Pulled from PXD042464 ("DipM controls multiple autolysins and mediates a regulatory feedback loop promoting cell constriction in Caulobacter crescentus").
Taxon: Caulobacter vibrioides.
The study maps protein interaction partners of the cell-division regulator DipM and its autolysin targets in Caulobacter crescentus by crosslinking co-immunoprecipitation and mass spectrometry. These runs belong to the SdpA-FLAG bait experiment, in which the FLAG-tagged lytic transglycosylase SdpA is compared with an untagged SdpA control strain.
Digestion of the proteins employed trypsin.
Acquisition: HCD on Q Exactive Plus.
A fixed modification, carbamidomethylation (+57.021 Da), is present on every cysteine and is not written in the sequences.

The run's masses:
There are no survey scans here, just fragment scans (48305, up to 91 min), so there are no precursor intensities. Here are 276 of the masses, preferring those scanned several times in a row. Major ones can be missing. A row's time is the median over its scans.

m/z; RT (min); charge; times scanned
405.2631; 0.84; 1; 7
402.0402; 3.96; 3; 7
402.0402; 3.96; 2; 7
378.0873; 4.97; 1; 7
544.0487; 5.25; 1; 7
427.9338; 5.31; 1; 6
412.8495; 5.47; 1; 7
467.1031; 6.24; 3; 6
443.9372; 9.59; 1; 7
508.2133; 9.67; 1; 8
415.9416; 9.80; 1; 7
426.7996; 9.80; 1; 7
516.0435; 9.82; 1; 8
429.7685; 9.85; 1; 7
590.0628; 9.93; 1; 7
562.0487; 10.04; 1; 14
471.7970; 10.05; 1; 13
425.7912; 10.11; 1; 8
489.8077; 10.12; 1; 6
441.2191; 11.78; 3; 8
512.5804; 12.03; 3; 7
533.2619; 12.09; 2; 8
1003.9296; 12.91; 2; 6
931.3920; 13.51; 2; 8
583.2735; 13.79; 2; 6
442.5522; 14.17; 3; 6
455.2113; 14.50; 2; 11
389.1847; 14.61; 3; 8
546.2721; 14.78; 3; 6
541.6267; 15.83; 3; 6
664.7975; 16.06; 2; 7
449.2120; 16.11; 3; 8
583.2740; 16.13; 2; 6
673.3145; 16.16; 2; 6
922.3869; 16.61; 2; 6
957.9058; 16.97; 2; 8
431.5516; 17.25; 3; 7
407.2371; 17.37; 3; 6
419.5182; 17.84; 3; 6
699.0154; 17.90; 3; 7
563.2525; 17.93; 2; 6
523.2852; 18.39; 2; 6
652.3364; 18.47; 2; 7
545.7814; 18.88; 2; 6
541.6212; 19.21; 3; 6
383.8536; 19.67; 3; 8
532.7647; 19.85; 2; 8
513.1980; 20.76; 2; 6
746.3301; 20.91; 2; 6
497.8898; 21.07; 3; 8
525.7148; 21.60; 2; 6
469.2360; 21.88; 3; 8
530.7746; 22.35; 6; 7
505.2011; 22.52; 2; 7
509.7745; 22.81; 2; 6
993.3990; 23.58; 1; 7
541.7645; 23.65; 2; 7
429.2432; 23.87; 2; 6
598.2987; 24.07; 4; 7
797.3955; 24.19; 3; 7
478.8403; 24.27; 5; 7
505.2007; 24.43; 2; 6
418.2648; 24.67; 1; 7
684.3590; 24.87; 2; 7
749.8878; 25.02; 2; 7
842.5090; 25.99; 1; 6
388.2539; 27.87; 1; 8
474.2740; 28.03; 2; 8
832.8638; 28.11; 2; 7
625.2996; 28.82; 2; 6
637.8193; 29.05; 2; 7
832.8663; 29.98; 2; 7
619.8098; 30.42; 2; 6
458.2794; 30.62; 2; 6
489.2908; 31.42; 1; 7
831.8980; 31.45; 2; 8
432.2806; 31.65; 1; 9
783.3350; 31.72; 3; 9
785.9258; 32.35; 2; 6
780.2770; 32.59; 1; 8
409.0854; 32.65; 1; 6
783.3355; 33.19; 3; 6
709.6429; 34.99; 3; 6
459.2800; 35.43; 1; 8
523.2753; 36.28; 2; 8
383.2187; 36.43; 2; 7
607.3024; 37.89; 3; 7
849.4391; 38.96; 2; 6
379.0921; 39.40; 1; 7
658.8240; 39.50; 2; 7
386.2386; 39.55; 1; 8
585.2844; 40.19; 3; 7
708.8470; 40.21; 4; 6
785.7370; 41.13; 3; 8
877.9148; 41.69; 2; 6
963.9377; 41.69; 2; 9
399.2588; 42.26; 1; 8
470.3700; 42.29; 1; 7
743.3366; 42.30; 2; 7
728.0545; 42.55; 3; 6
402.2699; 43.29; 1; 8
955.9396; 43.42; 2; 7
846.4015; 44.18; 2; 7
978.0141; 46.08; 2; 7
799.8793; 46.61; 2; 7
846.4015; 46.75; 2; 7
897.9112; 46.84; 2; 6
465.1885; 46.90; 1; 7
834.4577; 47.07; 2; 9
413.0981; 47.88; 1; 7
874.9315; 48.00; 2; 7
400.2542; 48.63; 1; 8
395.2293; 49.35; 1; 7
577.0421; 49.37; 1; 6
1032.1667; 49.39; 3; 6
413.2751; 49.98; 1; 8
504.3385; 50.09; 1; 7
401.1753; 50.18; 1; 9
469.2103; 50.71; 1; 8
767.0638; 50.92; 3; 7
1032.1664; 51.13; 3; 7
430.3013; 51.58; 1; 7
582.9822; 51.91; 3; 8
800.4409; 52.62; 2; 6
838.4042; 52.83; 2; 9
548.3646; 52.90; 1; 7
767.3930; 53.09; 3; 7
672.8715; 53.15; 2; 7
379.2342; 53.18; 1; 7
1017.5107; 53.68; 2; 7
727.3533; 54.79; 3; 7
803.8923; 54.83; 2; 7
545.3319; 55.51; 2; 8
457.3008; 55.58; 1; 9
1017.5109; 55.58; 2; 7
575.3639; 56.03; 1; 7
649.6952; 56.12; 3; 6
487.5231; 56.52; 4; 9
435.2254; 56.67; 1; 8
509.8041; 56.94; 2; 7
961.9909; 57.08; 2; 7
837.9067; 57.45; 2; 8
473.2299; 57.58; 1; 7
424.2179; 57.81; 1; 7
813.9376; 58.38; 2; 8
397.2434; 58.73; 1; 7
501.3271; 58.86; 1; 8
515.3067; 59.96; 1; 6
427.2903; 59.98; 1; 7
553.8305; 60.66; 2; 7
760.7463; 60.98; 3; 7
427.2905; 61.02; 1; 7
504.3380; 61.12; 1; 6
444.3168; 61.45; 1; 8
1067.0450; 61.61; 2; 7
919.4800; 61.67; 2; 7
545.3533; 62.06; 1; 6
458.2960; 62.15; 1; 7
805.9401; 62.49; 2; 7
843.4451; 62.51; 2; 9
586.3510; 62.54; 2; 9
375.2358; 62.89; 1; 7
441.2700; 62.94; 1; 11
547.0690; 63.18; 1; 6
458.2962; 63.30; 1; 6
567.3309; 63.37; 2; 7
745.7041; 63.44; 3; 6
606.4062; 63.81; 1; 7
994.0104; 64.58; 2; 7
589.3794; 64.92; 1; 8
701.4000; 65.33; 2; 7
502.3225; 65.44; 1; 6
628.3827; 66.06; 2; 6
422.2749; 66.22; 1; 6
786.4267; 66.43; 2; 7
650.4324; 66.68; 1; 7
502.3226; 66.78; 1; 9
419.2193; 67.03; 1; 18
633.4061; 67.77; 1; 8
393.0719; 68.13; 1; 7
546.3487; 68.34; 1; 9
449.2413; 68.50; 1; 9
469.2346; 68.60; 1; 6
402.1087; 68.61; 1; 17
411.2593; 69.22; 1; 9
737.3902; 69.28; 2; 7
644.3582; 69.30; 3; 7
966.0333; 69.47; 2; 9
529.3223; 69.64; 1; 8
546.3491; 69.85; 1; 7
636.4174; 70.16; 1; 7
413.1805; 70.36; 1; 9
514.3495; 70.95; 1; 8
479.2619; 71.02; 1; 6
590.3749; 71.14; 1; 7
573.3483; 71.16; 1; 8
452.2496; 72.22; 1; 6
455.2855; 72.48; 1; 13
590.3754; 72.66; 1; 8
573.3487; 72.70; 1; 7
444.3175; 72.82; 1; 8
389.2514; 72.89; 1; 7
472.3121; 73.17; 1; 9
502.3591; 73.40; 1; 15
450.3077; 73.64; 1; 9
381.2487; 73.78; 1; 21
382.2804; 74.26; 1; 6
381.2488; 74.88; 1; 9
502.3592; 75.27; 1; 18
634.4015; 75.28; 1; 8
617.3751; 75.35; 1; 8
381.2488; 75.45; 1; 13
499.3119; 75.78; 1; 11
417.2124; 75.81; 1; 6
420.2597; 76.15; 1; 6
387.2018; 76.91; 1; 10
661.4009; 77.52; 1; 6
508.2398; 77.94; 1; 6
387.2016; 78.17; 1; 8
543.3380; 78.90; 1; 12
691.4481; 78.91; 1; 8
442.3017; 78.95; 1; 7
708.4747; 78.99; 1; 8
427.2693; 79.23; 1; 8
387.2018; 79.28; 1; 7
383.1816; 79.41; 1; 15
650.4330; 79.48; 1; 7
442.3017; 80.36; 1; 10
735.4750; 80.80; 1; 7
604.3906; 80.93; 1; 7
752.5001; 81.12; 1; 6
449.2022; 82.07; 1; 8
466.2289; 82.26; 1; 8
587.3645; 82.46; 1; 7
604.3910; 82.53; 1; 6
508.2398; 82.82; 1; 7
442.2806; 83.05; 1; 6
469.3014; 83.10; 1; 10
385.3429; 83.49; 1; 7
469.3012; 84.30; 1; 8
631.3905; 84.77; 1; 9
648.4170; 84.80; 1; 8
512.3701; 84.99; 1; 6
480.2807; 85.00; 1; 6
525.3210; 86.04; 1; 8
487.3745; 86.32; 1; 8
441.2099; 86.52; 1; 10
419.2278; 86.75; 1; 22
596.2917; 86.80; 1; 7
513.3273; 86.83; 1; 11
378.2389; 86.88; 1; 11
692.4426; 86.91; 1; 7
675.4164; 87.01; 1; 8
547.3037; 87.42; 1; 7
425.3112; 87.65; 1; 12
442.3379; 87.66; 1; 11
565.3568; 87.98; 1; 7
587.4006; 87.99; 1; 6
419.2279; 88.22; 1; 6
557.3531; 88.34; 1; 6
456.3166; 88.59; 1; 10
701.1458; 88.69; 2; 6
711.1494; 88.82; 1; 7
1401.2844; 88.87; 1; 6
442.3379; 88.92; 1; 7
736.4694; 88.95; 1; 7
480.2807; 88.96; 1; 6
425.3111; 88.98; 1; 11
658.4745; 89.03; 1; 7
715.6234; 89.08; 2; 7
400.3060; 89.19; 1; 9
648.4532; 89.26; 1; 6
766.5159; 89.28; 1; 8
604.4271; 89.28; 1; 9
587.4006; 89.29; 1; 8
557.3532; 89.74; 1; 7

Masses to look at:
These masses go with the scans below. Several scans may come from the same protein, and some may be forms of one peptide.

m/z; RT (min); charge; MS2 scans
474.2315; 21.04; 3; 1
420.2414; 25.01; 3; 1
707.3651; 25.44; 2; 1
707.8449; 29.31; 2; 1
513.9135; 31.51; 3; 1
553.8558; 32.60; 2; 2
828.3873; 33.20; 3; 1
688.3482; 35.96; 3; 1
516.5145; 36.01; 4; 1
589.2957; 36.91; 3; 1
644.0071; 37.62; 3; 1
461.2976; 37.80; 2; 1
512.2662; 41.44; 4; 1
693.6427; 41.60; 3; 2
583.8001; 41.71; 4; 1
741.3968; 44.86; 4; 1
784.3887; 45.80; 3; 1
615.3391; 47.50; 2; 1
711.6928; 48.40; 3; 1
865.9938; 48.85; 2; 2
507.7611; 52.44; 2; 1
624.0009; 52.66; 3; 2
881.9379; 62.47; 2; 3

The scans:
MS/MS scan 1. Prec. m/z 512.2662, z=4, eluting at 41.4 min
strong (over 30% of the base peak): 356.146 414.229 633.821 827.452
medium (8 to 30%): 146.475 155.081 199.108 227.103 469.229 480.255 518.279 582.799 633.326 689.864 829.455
Putative peptide: AGAPEEILTEAHPHIGTFR
Probability: 0.90
Protein: FAD-dependent dehydrogenase (CCNA_01490, A0A0H3C7H0)
What each peak is: {"internal PE-CO": 199.108, "internal PE": 227.103, "internal PEE": 356.146, "y7²⁺": 414.229, "internal PEEI": 469.229, "y4": 480.255, "y9²⁺": 518.279, "y10²⁺": 582.799, "y11²⁺": 633.326, "y12²⁺": 689.864, "y7": 827.452}

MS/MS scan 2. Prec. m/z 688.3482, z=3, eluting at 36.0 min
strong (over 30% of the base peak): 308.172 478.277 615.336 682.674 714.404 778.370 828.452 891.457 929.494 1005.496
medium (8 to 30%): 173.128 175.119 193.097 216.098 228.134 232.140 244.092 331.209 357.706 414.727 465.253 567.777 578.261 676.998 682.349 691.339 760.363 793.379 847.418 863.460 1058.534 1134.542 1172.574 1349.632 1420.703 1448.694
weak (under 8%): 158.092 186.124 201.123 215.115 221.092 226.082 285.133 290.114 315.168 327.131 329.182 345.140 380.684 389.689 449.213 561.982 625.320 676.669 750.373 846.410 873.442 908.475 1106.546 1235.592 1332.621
Putative peptide: RYEELSLNETNVHFVGR
Probability: 0.99
Protein: UDP-galactopyranose mutase (CCNA_00465, A0A0H3C4Q9)
What each peak is: {"y1-NH3": 158.092, "internal LS-CO": 173.128, "y1": 175.119, "internal LS": 201.123, "y2-NH3": 215.115, "internal TN": 216.098, "internal NE-H2O": 226.082, "internal LN": 228.134, "y2": 232.140, "internal NE": 244.092, "internal HF": 285.133, "y5²⁺": 308.172, "internal SLN": 315.168, "internal NET-H2O": 327.131, "y3": 331.209, "internal NET": 345.140, "y6²⁺": 357.706, "b6-H2O²⁺": 380.684, "b6²⁺": 389.689, "y7²⁺": 414.727, "b3": 449.213, "y8²⁺": 465.253, "y4": 478.277, "b9²⁺": 567.777, "b4": 578.261, "y5": 615.336, "parent-H2O³⁺": 682.349, "parent-NH3³⁺": 682.674, "b5": 691.339, "y6": 714.404, "a6": 750.373, "b6-H2O": 760.363, "b6": 778.370, "b13²⁺": 793.379, "y7": 828.452, "a7": 863.460, "b7-H2O": 873.442, "b7": 891.457, "y8": 929.494, "b8": 1005.496, "y9": 1058.534, "a9": 1106.546, "b9": 1134.542, "y10": 1172.574, "b10": 1235.592, "b11-NH3": 1332.621, "b11": 1349.632, "a12": 1420.703, "b12": 1448.694}

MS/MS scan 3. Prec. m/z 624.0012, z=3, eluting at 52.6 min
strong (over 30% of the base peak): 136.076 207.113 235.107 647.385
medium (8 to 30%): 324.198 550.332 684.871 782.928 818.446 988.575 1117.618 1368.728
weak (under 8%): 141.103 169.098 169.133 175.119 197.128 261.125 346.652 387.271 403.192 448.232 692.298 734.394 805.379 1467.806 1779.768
Putative peptide: AYAPVGGHEDLLPYLVR
Probability: 0.99
Protein: Bifunctional protein PutA (putA, A0A0H3C5Q1)
What each peak is: {"Imm-Y": 136.076, "internal AP-CO": 141.103, "internal AP": 169.098, "internal PV-CO": 169.133, "y1": 175.119, "internal PV": 197.128, "a2": 207.113, "b2": 235.107, "internal PY": 261.125, "y5²⁺": 324.198, "y3": 387.271, "b4": 403.192, "internal PVGGH": 448.232, "y4": 550.332, "y5": 647.385, "y12²⁺": 684.871, "y13²⁺": 734.394, "y14²⁺": 782.928, "y15²⁺": 818.446, "y8": 988.575, "y9": 1117.618, "y12": 1368.728, "y13": 1467.806}

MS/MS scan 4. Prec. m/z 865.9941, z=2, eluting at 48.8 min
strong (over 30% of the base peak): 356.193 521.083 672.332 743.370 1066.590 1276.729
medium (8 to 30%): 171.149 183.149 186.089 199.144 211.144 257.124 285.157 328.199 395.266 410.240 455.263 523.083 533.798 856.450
Putative peptide: VVAGGAPLPLIAPANDQK
Probability: 0.90
Protein: Bifunctional protein PutA (putA, A0A0H3C5Q1)
What each peak is: {"a2": 171.149, "internal PL-CO": 183.149, "internal AN": 186.089, "b2": 199.144, "internal PL": 211.144, "internal AGGA": 257.124, "internal VAGG": 285.157, "internal PLIA": 395.266, "b6": 455.263, "y10²⁺": 533.798, "y6": 672.332, "y7": 743.370, "y8": 856.450, "y10": 1066.590, "y12": 1276.729}

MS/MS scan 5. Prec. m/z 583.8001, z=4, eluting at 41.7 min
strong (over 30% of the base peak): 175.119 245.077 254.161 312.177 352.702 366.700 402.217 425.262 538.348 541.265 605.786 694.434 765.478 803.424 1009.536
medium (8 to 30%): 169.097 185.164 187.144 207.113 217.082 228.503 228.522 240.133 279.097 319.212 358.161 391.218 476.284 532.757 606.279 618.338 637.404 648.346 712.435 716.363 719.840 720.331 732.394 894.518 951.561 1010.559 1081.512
Putative peptide: RPHIGGNAYDELDEAGVLLHR
Probability: 0.99
Protein: UDP-galactopyranose mutase (CCNA_00465, A0A0H3C4Q9)
What each peak is: {"y1": 175.119, "internal DE-CO": 217.082, "internal DE": 245.077, "b2": 254.161, "internal YD": 279.097, "y2": 312.177, "y5²⁺": 319.212, "internal DEL": 358.161, "b7²⁺": 366.700, "b3": 391.218, "b8²⁺": 402.217, "y3": 425.262, "b10-NH3²⁺": 532.757, "y4": 538.348, "b10²⁺": 541.265, "b11²⁺": 605.786, "b6": 618.338, "y5": 637.404, "y6": 694.434, "b13²⁺": 719.840, "b7": 732.394, "y7": 765.478, "b8": 803.424, "y8": 894.518, "y9": 1009.536, "b10": 1081.512}

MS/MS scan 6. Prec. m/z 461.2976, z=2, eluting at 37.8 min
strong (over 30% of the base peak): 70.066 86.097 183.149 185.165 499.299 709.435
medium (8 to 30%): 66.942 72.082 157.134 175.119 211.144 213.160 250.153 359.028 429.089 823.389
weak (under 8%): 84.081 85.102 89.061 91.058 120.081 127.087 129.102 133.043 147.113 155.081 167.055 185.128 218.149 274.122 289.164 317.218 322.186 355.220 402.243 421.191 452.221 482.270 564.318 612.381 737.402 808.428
Putative peptide: LVPIPINR
Probability: 0.99
Protein: UDP-galactopyranose mutase (CCNA_00465, A0A0H3C4Q9)
What each peak is: {"Imm-P": 70.066, "Imm-V": 72.082, "Imm-L/I": 86.097, "y1": 175.119, "internal PI-CO": 183.149, "a2": 185.165, "internal PI": 211.144, "b2": 213.160, "y4²⁺": 250.153, "y2": 289.164, "y6²⁺": 355.220, "y3": 402.243, "y4-NH3": 482.270, "y4": 499.299, "y5": 612.381, "y6": 709.435}

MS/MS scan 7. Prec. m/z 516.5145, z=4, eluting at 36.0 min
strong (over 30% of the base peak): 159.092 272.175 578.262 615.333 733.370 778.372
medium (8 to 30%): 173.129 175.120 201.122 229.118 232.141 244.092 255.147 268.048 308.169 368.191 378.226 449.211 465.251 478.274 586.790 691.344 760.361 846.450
Same neutral mass as scan 2, at another charge and at about the same time. The peaks in common include scan 2's b5, b6, y1, y2, y4, y5, y5²⁺ and y8²⁺.
Putative peptide: RYEELSLNETNVHFVGR
Probability: 0.99
Protein: UDP-galactopyranose mutase (CCNA_00465, A0A0H3C4Q9)
What each peak is: {"internal LS-CO": 173.129, "y1": 175.120, "internal LS": 201.122, "y2": 232.141, "internal NE": 244.092, "y5²⁺": 308.169, "b3": 449.211, "y8²⁺": 465.251, "y4": 478.274, "b4": 578.262, "y10²⁺": 586.790, "y5": 615.333, "b5": 691.344, "b6-H2O": 760.361, "b6": 778.372}

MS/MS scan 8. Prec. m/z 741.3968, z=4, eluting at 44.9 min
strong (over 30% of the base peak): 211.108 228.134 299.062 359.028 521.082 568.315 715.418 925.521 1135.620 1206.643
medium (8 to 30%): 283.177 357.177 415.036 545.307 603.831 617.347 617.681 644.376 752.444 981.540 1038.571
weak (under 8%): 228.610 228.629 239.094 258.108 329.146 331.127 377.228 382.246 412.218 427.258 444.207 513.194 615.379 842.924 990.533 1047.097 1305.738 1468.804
Putative peptide: VQEASDGALLEPGKVYVAPGGATHLEVVR
Probability: 0.90
Protein: Protein-glutamate methylesterase/protein-glutamine glutaminase 1 (cheB1, O87717)
What each peak is: {"b2-NH3": 211.108, "b2": 228.134, "internal QE": 258.108, "internal PGK": 283.177, "internal QEA": 329.146, "internal ASDG": 331.127, "b3": 357.177, "internal PGKV": 382.246, "internal EPGK": 412.218, "internal ALLE": 427.258, "internal PGKVY": 545.307, "y11²⁺": 568.315, "y12²⁺": 603.831, "y5": 615.379, "y18³⁺": 617.347, "y18³⁺+i": 617.681, "internal PGKVYV": 644.376, "y6": 752.444, "y18²⁺": 925.521, "y9": 981.540, "y10": 1038.571, "y11": 1135.620, "y12": 1206.643, "y13": 1305.738, "y14": 1468.804}

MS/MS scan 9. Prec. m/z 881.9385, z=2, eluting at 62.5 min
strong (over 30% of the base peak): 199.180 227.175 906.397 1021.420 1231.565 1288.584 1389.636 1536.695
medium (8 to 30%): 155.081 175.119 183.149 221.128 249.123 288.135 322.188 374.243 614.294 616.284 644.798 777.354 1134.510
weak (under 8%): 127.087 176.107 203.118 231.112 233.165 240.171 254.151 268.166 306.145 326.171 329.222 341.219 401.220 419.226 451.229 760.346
Putative peptide: IIFTGPIDEYYEFR
Probability: 0.99
Protein: UDP-galactopyranose mutase (CCNA_00465, A0A0H3C4Q9)
What each peak is: {"internal GP-CO": 127.087, "internal GP": 155.081, "y1": 175.119, "a2": 199.180, "internal FT-CO": 221.128, "b2": 227.175, "internal FT-H2O": 231.112, "internal FT": 249.123, "internal GPI": 268.166, "internal FTG-H2O": 288.135, "internal FTG": 306.145, "y2": 322.188, "internal PID": 326.171, "b3": 374.243, "internal IFTG": 419.226, "y3": 451.229, "y4": 614.294, "y9²⁺": 616.284, "y10²⁺": 644.798, "y12-NH3²⁺": 760.346, "y5": 777.354, "y6": 906.397, "y7": 1021.420, "y8": 1134.510, "y9": 1231.565, "y10": 1288.584, "y11": 1389.636, "y12": 1536.695}

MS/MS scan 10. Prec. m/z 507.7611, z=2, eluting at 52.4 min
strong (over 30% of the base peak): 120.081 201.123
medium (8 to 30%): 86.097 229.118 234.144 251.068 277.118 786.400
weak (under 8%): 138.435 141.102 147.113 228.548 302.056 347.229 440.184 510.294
Putative peptide: DIFEYLSK
Probability: 0.99
Protein: UDP-galactopyranose mutase (CCNA_00465, A0A0H3C4Q9)
What each peak is: {"Imm-L/I": 86.097, "Imm-F": 120.081, "y1": 147.113, "a2": 201.123, "b2": 229.118, "y2": 234.144, "internal FE": 277.118, "y3": 347.229, "internal FEY": 440.184, "y4": 510.294, "y6": 786.400}

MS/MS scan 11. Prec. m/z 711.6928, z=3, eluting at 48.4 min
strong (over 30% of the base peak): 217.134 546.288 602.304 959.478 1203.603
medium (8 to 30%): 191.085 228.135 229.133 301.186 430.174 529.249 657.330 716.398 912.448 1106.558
Putative peptide: SMTGAVVGVQPFGGEGLSGTGPK
Probability: 0.90
Protein: Bifunctional protein PutA (putA, A0A0H3C5Q1)
What each peak is: {"a2": 191.085, "internal VQ": 228.135, "y3": 301.186, "b5-H2O": 430.174, "b6-H2O": 529.249, "y6": 546.288, "y13²⁺": 602.304, "y14-H2O²⁺": 657.330, "y8": 716.398, "b10-H2O": 912.448, "y11": 959.478, "y12": 1106.558, "y13": 1203.603}

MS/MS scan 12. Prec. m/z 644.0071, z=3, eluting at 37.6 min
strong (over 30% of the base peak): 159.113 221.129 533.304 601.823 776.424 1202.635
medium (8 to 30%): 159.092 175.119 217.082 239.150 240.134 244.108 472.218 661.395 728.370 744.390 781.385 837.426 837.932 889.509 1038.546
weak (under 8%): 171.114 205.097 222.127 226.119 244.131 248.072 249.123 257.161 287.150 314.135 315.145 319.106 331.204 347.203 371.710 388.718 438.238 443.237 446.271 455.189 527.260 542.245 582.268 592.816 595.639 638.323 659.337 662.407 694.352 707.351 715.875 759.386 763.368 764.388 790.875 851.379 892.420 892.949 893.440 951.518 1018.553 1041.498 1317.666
Putative peptide: KQWGLDPSELDKSVTAR
Probability: 0.99
Protein: UDP-galactopyranose mutase (CCNA_00465, A0A0H3C4Q9)
What each peak is: {"Imm-W": 159.092, "internal GL": 171.114, "y1": 175.119, "internal SE": 217.082, "b3²⁺": 222.127, "b2-H2O": 239.150, "b2-NH3": 240.134, "internal WG": 244.108, "internal DK": 244.131, "b2": 257.161, "internal QW-CO": 287.150, "internal PSE": 314.135, "internal QW": 315.145, "y6²⁺": 331.204, "y3": 347.203, "y7²⁺": 388.718, "b3": 443.237, "y4": 446.271, "internal WGLD": 472.218, "y5": 533.304, "internal PSELD": 542.245, "y11-H2O²⁺": 592.816, "y11²⁺": 601.823, "parent-NH3³⁺": 638.323, "y12²⁺": 659.337, "y6": 661.395, "y13²⁺": 715.875, "b6": 728.370, "y14²⁺": 744.390, "y7": 776.424, "y15²⁺": 837.426, "y15²⁺+i": 837.932, "y8": 889.509, "y16-NH3²⁺": 892.949, "y9": 1018.553, "b9": 1041.498, "y11": 1202.635, "y12": 1317.666}

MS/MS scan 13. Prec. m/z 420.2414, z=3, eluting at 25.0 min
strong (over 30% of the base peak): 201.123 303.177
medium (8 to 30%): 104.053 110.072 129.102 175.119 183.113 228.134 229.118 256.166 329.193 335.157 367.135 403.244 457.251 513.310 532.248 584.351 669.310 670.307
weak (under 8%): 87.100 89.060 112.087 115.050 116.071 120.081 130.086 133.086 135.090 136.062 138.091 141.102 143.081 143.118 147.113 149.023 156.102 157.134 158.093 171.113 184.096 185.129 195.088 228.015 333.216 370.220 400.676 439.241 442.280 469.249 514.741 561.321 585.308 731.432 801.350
Putative peptide: RVNSAGLDLSVK
Probability: 0.90
Protein: Bifunctional protein PutA (putA, A0A0H3C5Q1)
What each peak is: {"Imm-R-NH3": 112.087, "b2-NH3²⁺": 120.081, "y1-H2O": 129.102, "y1-NH3": 130.086, "y1": 147.113, "y6-NH3²⁺": 329.193, "y3": 333.216, "b3": 370.220, "b4-H2O": 439.241, "b4": 457.251, "y5": 561.321, "b6": 585.308, "y7": 731.432}

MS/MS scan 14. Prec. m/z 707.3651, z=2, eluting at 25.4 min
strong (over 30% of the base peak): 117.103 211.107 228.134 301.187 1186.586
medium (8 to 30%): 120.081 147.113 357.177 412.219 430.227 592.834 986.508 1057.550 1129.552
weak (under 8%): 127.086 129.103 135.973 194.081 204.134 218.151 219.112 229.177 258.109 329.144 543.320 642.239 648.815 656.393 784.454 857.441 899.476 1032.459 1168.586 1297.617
Putative peptide: VQEASDGALLEPGK
Probability: 0.99
Protein: Protein-glutamate methylesterase/protein-glutamine glutaminase 1 (cheB1, O87717)
What each peak is: {"y1-H2O": 129.103, "y1": 147.113, "y2": 204.134, "b2-NH3": 211.107, "b2": 228.134, "internal QE": 258.109, "y3": 301.187, "internal QEA": 329.144, "b3": 357.177, "y4-H2O": 412.219, "y4": 430.227, "y5": 543.320, "y13-H2O²⁺": 648.815, "y6": 656.393, "y8": 784.454, "y9": 899.476, "y10": 986.508, "y11": 1057.550, "y12-H2O": 1168.586, "y12": 1186.586, "y13-NH3": 1297.617}

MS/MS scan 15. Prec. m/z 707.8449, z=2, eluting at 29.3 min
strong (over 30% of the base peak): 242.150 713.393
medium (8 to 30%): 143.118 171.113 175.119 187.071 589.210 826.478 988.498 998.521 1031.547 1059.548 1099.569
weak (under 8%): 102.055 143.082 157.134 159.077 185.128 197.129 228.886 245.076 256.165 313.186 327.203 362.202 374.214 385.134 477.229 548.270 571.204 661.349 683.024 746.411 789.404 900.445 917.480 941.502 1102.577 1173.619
Putative peptide: ADETGDIPEIAQR
Probability: 0.99
Protein: Bacterial ceramide synthase (bcerS, A0A0H3C8X0)
What each peak is: {"Imm-E": 102.055, "internal IA-CO": 157.134, "a2": 159.077, "y1": 175.119, "internal IA": 185.128, "b2": 187.071, "internal DE": 245.076, "internal IAQ": 313.186, "y3": 374.214, "b6-H2O": 571.204, "b6": 589.210, "y6": 713.393, "y7": 826.478, "y8": 941.502, "y9": 998.521, "y10": 1099.569}
Probable co-eluting peptide: AVALAAQQIADGSAK, charge 2, m/z 707.39; its peaks: b2 171.113, b3 242.150, y4 362.202, y5 477.229, y6 548.270, y7 661.349, y8 789.404, y10 988.498, y11 1059.548

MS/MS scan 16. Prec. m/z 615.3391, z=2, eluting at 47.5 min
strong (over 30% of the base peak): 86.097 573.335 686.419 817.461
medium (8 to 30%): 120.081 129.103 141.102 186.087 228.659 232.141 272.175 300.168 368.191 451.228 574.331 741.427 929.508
Putative peptide: GGANLMLPSLTR
Probability: 0.90
Protein: carbonic anhydrase (CCNA_03687, A0A0H3CE14)
What each peak is: {"Imm-L/I": 86.097, "b3": 186.087, "y5": 573.335, "y6": 686.419, "y7": 817.461}

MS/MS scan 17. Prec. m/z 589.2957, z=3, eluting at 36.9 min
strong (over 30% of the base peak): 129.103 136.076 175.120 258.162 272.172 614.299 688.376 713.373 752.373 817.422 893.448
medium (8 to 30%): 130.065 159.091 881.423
Putative peptide: NKGAGWVTAEYGM[+15.9949]LPR
Probability: 0.90
Protein: Ribonuclease PH (rph, B8GXP2)
What each peak is: {"Imm-Y": 136.076, "Imm-W": 159.091, "y1": 175.120, "y2": 272.172, "b6": 614.299, "y6-CH4SO": 688.376, "b7": 713.373, "y6": 752.373, "y15-H2O²⁺": 817.422, "y7": 881.423}

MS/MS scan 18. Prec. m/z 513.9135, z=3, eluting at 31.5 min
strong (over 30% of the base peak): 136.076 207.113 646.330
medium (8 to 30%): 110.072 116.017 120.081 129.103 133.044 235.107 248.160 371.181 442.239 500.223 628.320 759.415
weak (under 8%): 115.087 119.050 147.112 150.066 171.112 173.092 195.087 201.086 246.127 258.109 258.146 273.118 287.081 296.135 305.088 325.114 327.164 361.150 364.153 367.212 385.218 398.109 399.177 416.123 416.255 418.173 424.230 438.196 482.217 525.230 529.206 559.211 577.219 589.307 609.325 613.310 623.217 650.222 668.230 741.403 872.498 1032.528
Putative peptide: YAEGSCLIGFGHTK
Probability: 0.99
Protein: Ribonuclease PH (rph, B8GXP2)
What each peak is: {"Imm-H": 110.072, "Imm-F": 120.081, "y1-H2O": 129.103, "Imm-C(cam)": 133.044, "Imm-Y": 136.076, "y1": 147.112, "internal IG": 171.112, "internal AE-CO": 173.092, "internal GH": 195.087, "internal AE": 201.086, "a2": 207.113, "b2": 235.107, "y2": 248.160, "internal AEG": 258.109, "internal GSC-H2O": 287.081, "internal GHT": 296.135, "internal GSC": 305.088, "b3": 364.153, "y3-H2O": 367.212, "y3": 385.218, "internal GFGH": 399.177, "internal GSCL": 418.173, "y4-H2O": 424.230, "y4": 442.239, "y5": 589.307, "y6-H2O": 628.320, "y6": 646.330, "b6-H2O": 650.222, "b6": 668.230, "y7-H2O": 741.403, "y7": 759.415, "y8": 872.498, "y9": 1032.528}

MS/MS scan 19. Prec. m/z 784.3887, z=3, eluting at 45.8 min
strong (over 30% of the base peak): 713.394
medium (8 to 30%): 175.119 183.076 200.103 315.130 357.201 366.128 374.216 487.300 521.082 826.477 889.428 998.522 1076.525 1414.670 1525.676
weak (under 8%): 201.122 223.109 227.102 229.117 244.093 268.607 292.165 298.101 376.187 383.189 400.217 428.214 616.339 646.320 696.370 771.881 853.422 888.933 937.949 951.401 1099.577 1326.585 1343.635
Against scan 15, the neutral mass is about 936.47 Da heavier. Recurring here: scan 15's y1, y3, y6, y7, y9 and y10. Moved by the same mass: that scan's b6 to 1525.676 (b14 here).
Putative peptide: AQDLFAYKADETGDIPEIAQR
Probability: 0.99
Protein: Bacterial ceramide synthase (bcerS, A0A0H3C8X0)
What each peak is: {"y1": 175.119, "b2-NH3": 183.076, "b2": 200.103, "internal DL-CO": 201.122, "internal PE": 227.102, "internal DL": 229.117, "internal QD": 244.093, "internal YK": 292.165, "b3-NH3": 298.101, "b3": 315.130, "y6²⁺": 357.201, "y3": 374.216, "internal DLF": 376.187, "internal GDIP": 383.189, "a4": 400.217, "b4": 428.214, "y4": 487.300, "y5": 616.339, "b6": 646.320, "y6-NH3": 696.370, "y6": 713.394, "y14²⁺": 771.881, "y7": 826.477, "y15²⁺": 853.422, "y16²⁺": 888.933, "y9": 998.522, "y19²⁺": 1076.525, "y10": 1099.577, "y12": 1343.635, "y13": 1414.670, "b14": 1525.676}

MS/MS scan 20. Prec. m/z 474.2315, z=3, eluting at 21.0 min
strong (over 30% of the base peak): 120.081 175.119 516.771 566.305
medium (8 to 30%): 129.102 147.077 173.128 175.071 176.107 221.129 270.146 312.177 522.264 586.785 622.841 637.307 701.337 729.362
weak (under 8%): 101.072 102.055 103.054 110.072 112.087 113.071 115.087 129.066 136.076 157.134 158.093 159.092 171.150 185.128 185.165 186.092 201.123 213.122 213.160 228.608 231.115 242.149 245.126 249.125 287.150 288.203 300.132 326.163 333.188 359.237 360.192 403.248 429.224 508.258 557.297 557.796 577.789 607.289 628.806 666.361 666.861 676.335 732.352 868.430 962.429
Putative peptide: FTEWRPYEHR
Probability: 0.99
Protein: UDP-galactopyranose mutase (CCNA_00465, A0A0H3C4Q9)
What each peak is: {"Imm-E": 102.055, "Imm-H": 110.072, "Imm-R-NH3": 112.087, "Imm-F": 120.081, "Imm-Y": 136.076, "y1-NH3": 158.093, "Imm-W": 159.092, "y1": 175.119, "a2": 221.129, "b2-H2O": 231.115, "b2": 249.125, "y2": 312.177, "y6²⁺": 429.224, "y7²⁺": 522.264, "y8²⁺": 586.785, "y9²⁺": 637.307, "y5": 701.337}

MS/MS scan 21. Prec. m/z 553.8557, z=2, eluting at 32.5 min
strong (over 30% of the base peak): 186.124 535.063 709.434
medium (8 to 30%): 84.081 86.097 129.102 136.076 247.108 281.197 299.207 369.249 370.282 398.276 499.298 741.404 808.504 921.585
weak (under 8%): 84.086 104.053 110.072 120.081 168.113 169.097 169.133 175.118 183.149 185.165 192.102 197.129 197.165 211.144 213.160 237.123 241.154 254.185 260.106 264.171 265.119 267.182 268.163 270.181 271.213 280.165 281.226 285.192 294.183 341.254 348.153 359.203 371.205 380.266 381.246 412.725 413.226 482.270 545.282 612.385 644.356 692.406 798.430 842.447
Compared with scan 6, this peptide measures about 185.12 Da heavier. The peaks in common include scan 6's y1, y4, y5 and y6. Moved by the same mass: scan 6's b2 to 398.276 (b4 here).
Putative peptide: GKLVPIPINR
Probability: 0.99
Protein: UDP-galactopyranose mutase (CCNA_00465, A0A0H3C4Q9)
What each peak is: {"Imm-K-NH3": 84.081, "Imm-L/I": 86.097, "b2-H2O": 168.113, "b2-NH3": 169.097, "internal VP-CO": 169.133, "y1": 175.118, "internal PI-CO": 183.149, "internal LV-CO": 185.165, "b2": 186.124, "internal VP": 197.129, "internal PI": 211.144, "internal LV": 213.160, "a3": 271.213, "b3-H2O": 281.197, "b3": 299.207, "internal KLV": 341.254, "a4": 370.282, "b4-H2O": 380.266, "b4-NH3": 381.246, "b4": 398.276, "y4-NH3": 482.270, "y4": 499.298, "y5": 612.385, "y6-NH3": 692.406, "y6": 709.434, "y7": 808.504, "y8": 921.585}

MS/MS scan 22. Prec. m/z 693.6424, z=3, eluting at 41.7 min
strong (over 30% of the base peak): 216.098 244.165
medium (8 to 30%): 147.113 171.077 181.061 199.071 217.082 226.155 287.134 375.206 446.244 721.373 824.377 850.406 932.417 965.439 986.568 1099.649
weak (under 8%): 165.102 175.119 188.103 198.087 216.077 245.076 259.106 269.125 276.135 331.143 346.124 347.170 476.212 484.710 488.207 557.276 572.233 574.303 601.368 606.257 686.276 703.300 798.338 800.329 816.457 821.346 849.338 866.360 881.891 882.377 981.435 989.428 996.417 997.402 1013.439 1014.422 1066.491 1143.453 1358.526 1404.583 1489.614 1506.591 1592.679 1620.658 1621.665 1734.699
Putative peptide: TNTDDRYFTDEFQAMPK
Probability: 0.99
Protein: UDP-galactopyranose mutase (CCNA_00465, A0A0H3C4Q9)
What each peak is: {"y1": 147.113, "y3²⁺": 188.103, "b2-H2O": 198.087, "b2-NH3": 199.071, "b2": 216.098, "internal TD": 217.082, "y2-H2O": 226.155, "y2": 244.165, "internal DE": 245.076, "internal FQ": 276.135, "internal QAM": 331.143, "internal TDE": 346.124, "internal FQA": 347.170, "y3": 375.206, "y4": 446.244, "internal EFQA": 476.212, "internal TDDR": 488.207, "y5-NH3": 557.276, "y5": 574.303, "b10-H2O²⁺": 606.257, "b6-NH3": 686.276, "b6": 703.300, "y6": 721.373, "y13²⁺": 824.377, "b7-NH3": 849.338, "y7": 850.406, "b7": 866.360, "y14²⁺": 881.891, "y15²⁺": 932.417, "y8": 965.439, "y16²⁺": 989.428, "b8-NH3": 996.417, "b8": 1013.439, "y9": 1066.491}

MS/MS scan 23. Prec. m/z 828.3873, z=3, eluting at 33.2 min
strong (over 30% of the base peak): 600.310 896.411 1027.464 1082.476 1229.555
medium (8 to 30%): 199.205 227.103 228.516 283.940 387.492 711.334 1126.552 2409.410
Putative peptide: RSELNPESNVQFGEGGAGTFSDGK
Probability: 0.90
Protein: FAD-dependent dehydrogenase (CCNA_01490, A0A0H3C7H0)
What each peak is: {"internal PE": 227.103, "b5": 600.310, "y7": 711.334, "y10": 896.411, "y12": 1082.476, "b10": 1126.552, "y13": 1229.555}

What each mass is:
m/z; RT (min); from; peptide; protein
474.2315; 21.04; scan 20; FTEWRPYEHR; UDP-galactopyranose mutase (A0A0H3C4Q9)
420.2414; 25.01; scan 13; RVNSAGLDLSVK; putA
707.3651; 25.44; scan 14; VQEASDGALLEPGK; cheB1
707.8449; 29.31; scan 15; ADETGDIPEIAQR; bcerS
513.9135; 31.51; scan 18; YAEGSCLIGFGHTK; rph
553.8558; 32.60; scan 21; GKLVPIPINR; UDP-galactopyranose mutase (A0A0H3C4Q9)
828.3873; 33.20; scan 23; RSELNPESNVQFGEGGAGTFSDGK; FAD-dependent dehydrogenase (A0A0H3C7H0)
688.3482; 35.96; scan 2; RYEELSLNETNVHFVGR; UDP-galactopyranose mutase (A0A0H3C4Q9)
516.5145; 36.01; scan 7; RYEELSLNETNVHFVGR; UDP-galactopyranose mutase (A0A0H3C4Q9)
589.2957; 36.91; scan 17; NKGAGWVTAEYGM[+15.9949]LPR; rph
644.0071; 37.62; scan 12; KQWGLDPSELDKSVTAR; UDP-galactopyranose mutase (A0A0H3C4Q9)
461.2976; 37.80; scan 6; LVPIPINR; UDP-galactopyranose mutase (A0A0H3C4Q9)
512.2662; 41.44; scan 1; AGAPEEILTEAHPHIGTFR; FAD-dependent dehydrogenase (A0A0H3C7H0)
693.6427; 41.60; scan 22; TNTDDRYFTDEFQAMPK; UDP-galactopyranose mutase (A0A0H3C4Q9)
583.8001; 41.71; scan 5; RPHIGGNAYDELDEAGVLLHR; UDP-galactopyranose mutase (A0A0H3C4Q9)
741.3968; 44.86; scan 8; VQEASDGALLEPGKVYVAPGGATHLEVVR; cheB1
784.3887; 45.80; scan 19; AQDLFAYKADETGDIPEIAQR; bcerS
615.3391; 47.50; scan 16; GGANLMLPSLTR; carbonic anhydrase (A0A0H3CE14)
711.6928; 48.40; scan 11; SMTGAVVGVQPFGGEGLSGTGPK; putA
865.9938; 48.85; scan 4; VVAGGAPLPLIAPANDQK; putA
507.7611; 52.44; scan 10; DIFEYLSK; UDP-galactopyranose mutase (A0A0H3C4Q9)
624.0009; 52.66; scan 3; AYAPVGGHEDLLPYLVR; putA
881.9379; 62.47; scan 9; IIFTGPIDEYYEFR; UDP-galactopyranose mutase (A0A0H3C4Q9)

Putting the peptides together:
- Scans 1 and 23: 2 peptides of FAD-dependent dehydrogenase (CCNA_01490, A0A0H3C7H0). These scans cover residues 145-168 and 190-208 of its 546 residues.
- Scans 2, 5, 6, 7, 9, 10, 12, 20, 21 and 22: 9 peptides of UDP-galactopyranose mutase (CCNA_00465, A0A0H3C4Q9). These scans cover residues 39-59, 71-88, 95-104, 161-177, 182-198, 234-247 and 328-344 of its 370 residues.
- Scans 3, 4, 11 and 13: 4 peptides of Bifunctional protein PutA (putA, A0A0H3C5Q1). These scans cover residues 441-457, 511-522, 550-567 and 975-997 of its 1029 residues.
- Scans 8 and 14: 2 peptides of Protein-glutamate methylesterase/protein-glutamine glutaminase 1 (cheB1, O87717). These scans cover residues 210-238 of its 344 residues.
- Scans 15 and 19: 2 peptides of Bacterial ceramide synthase (bcerS, A0A0H3C8X0). These scans cover residues 175-195 of its 384 residues.
- Scans 17 and 18: 2 peptides of Ribonuclease PH (rph, B8GXP2). These scans cover residues 23-36 and 53-68 of its 238 residues.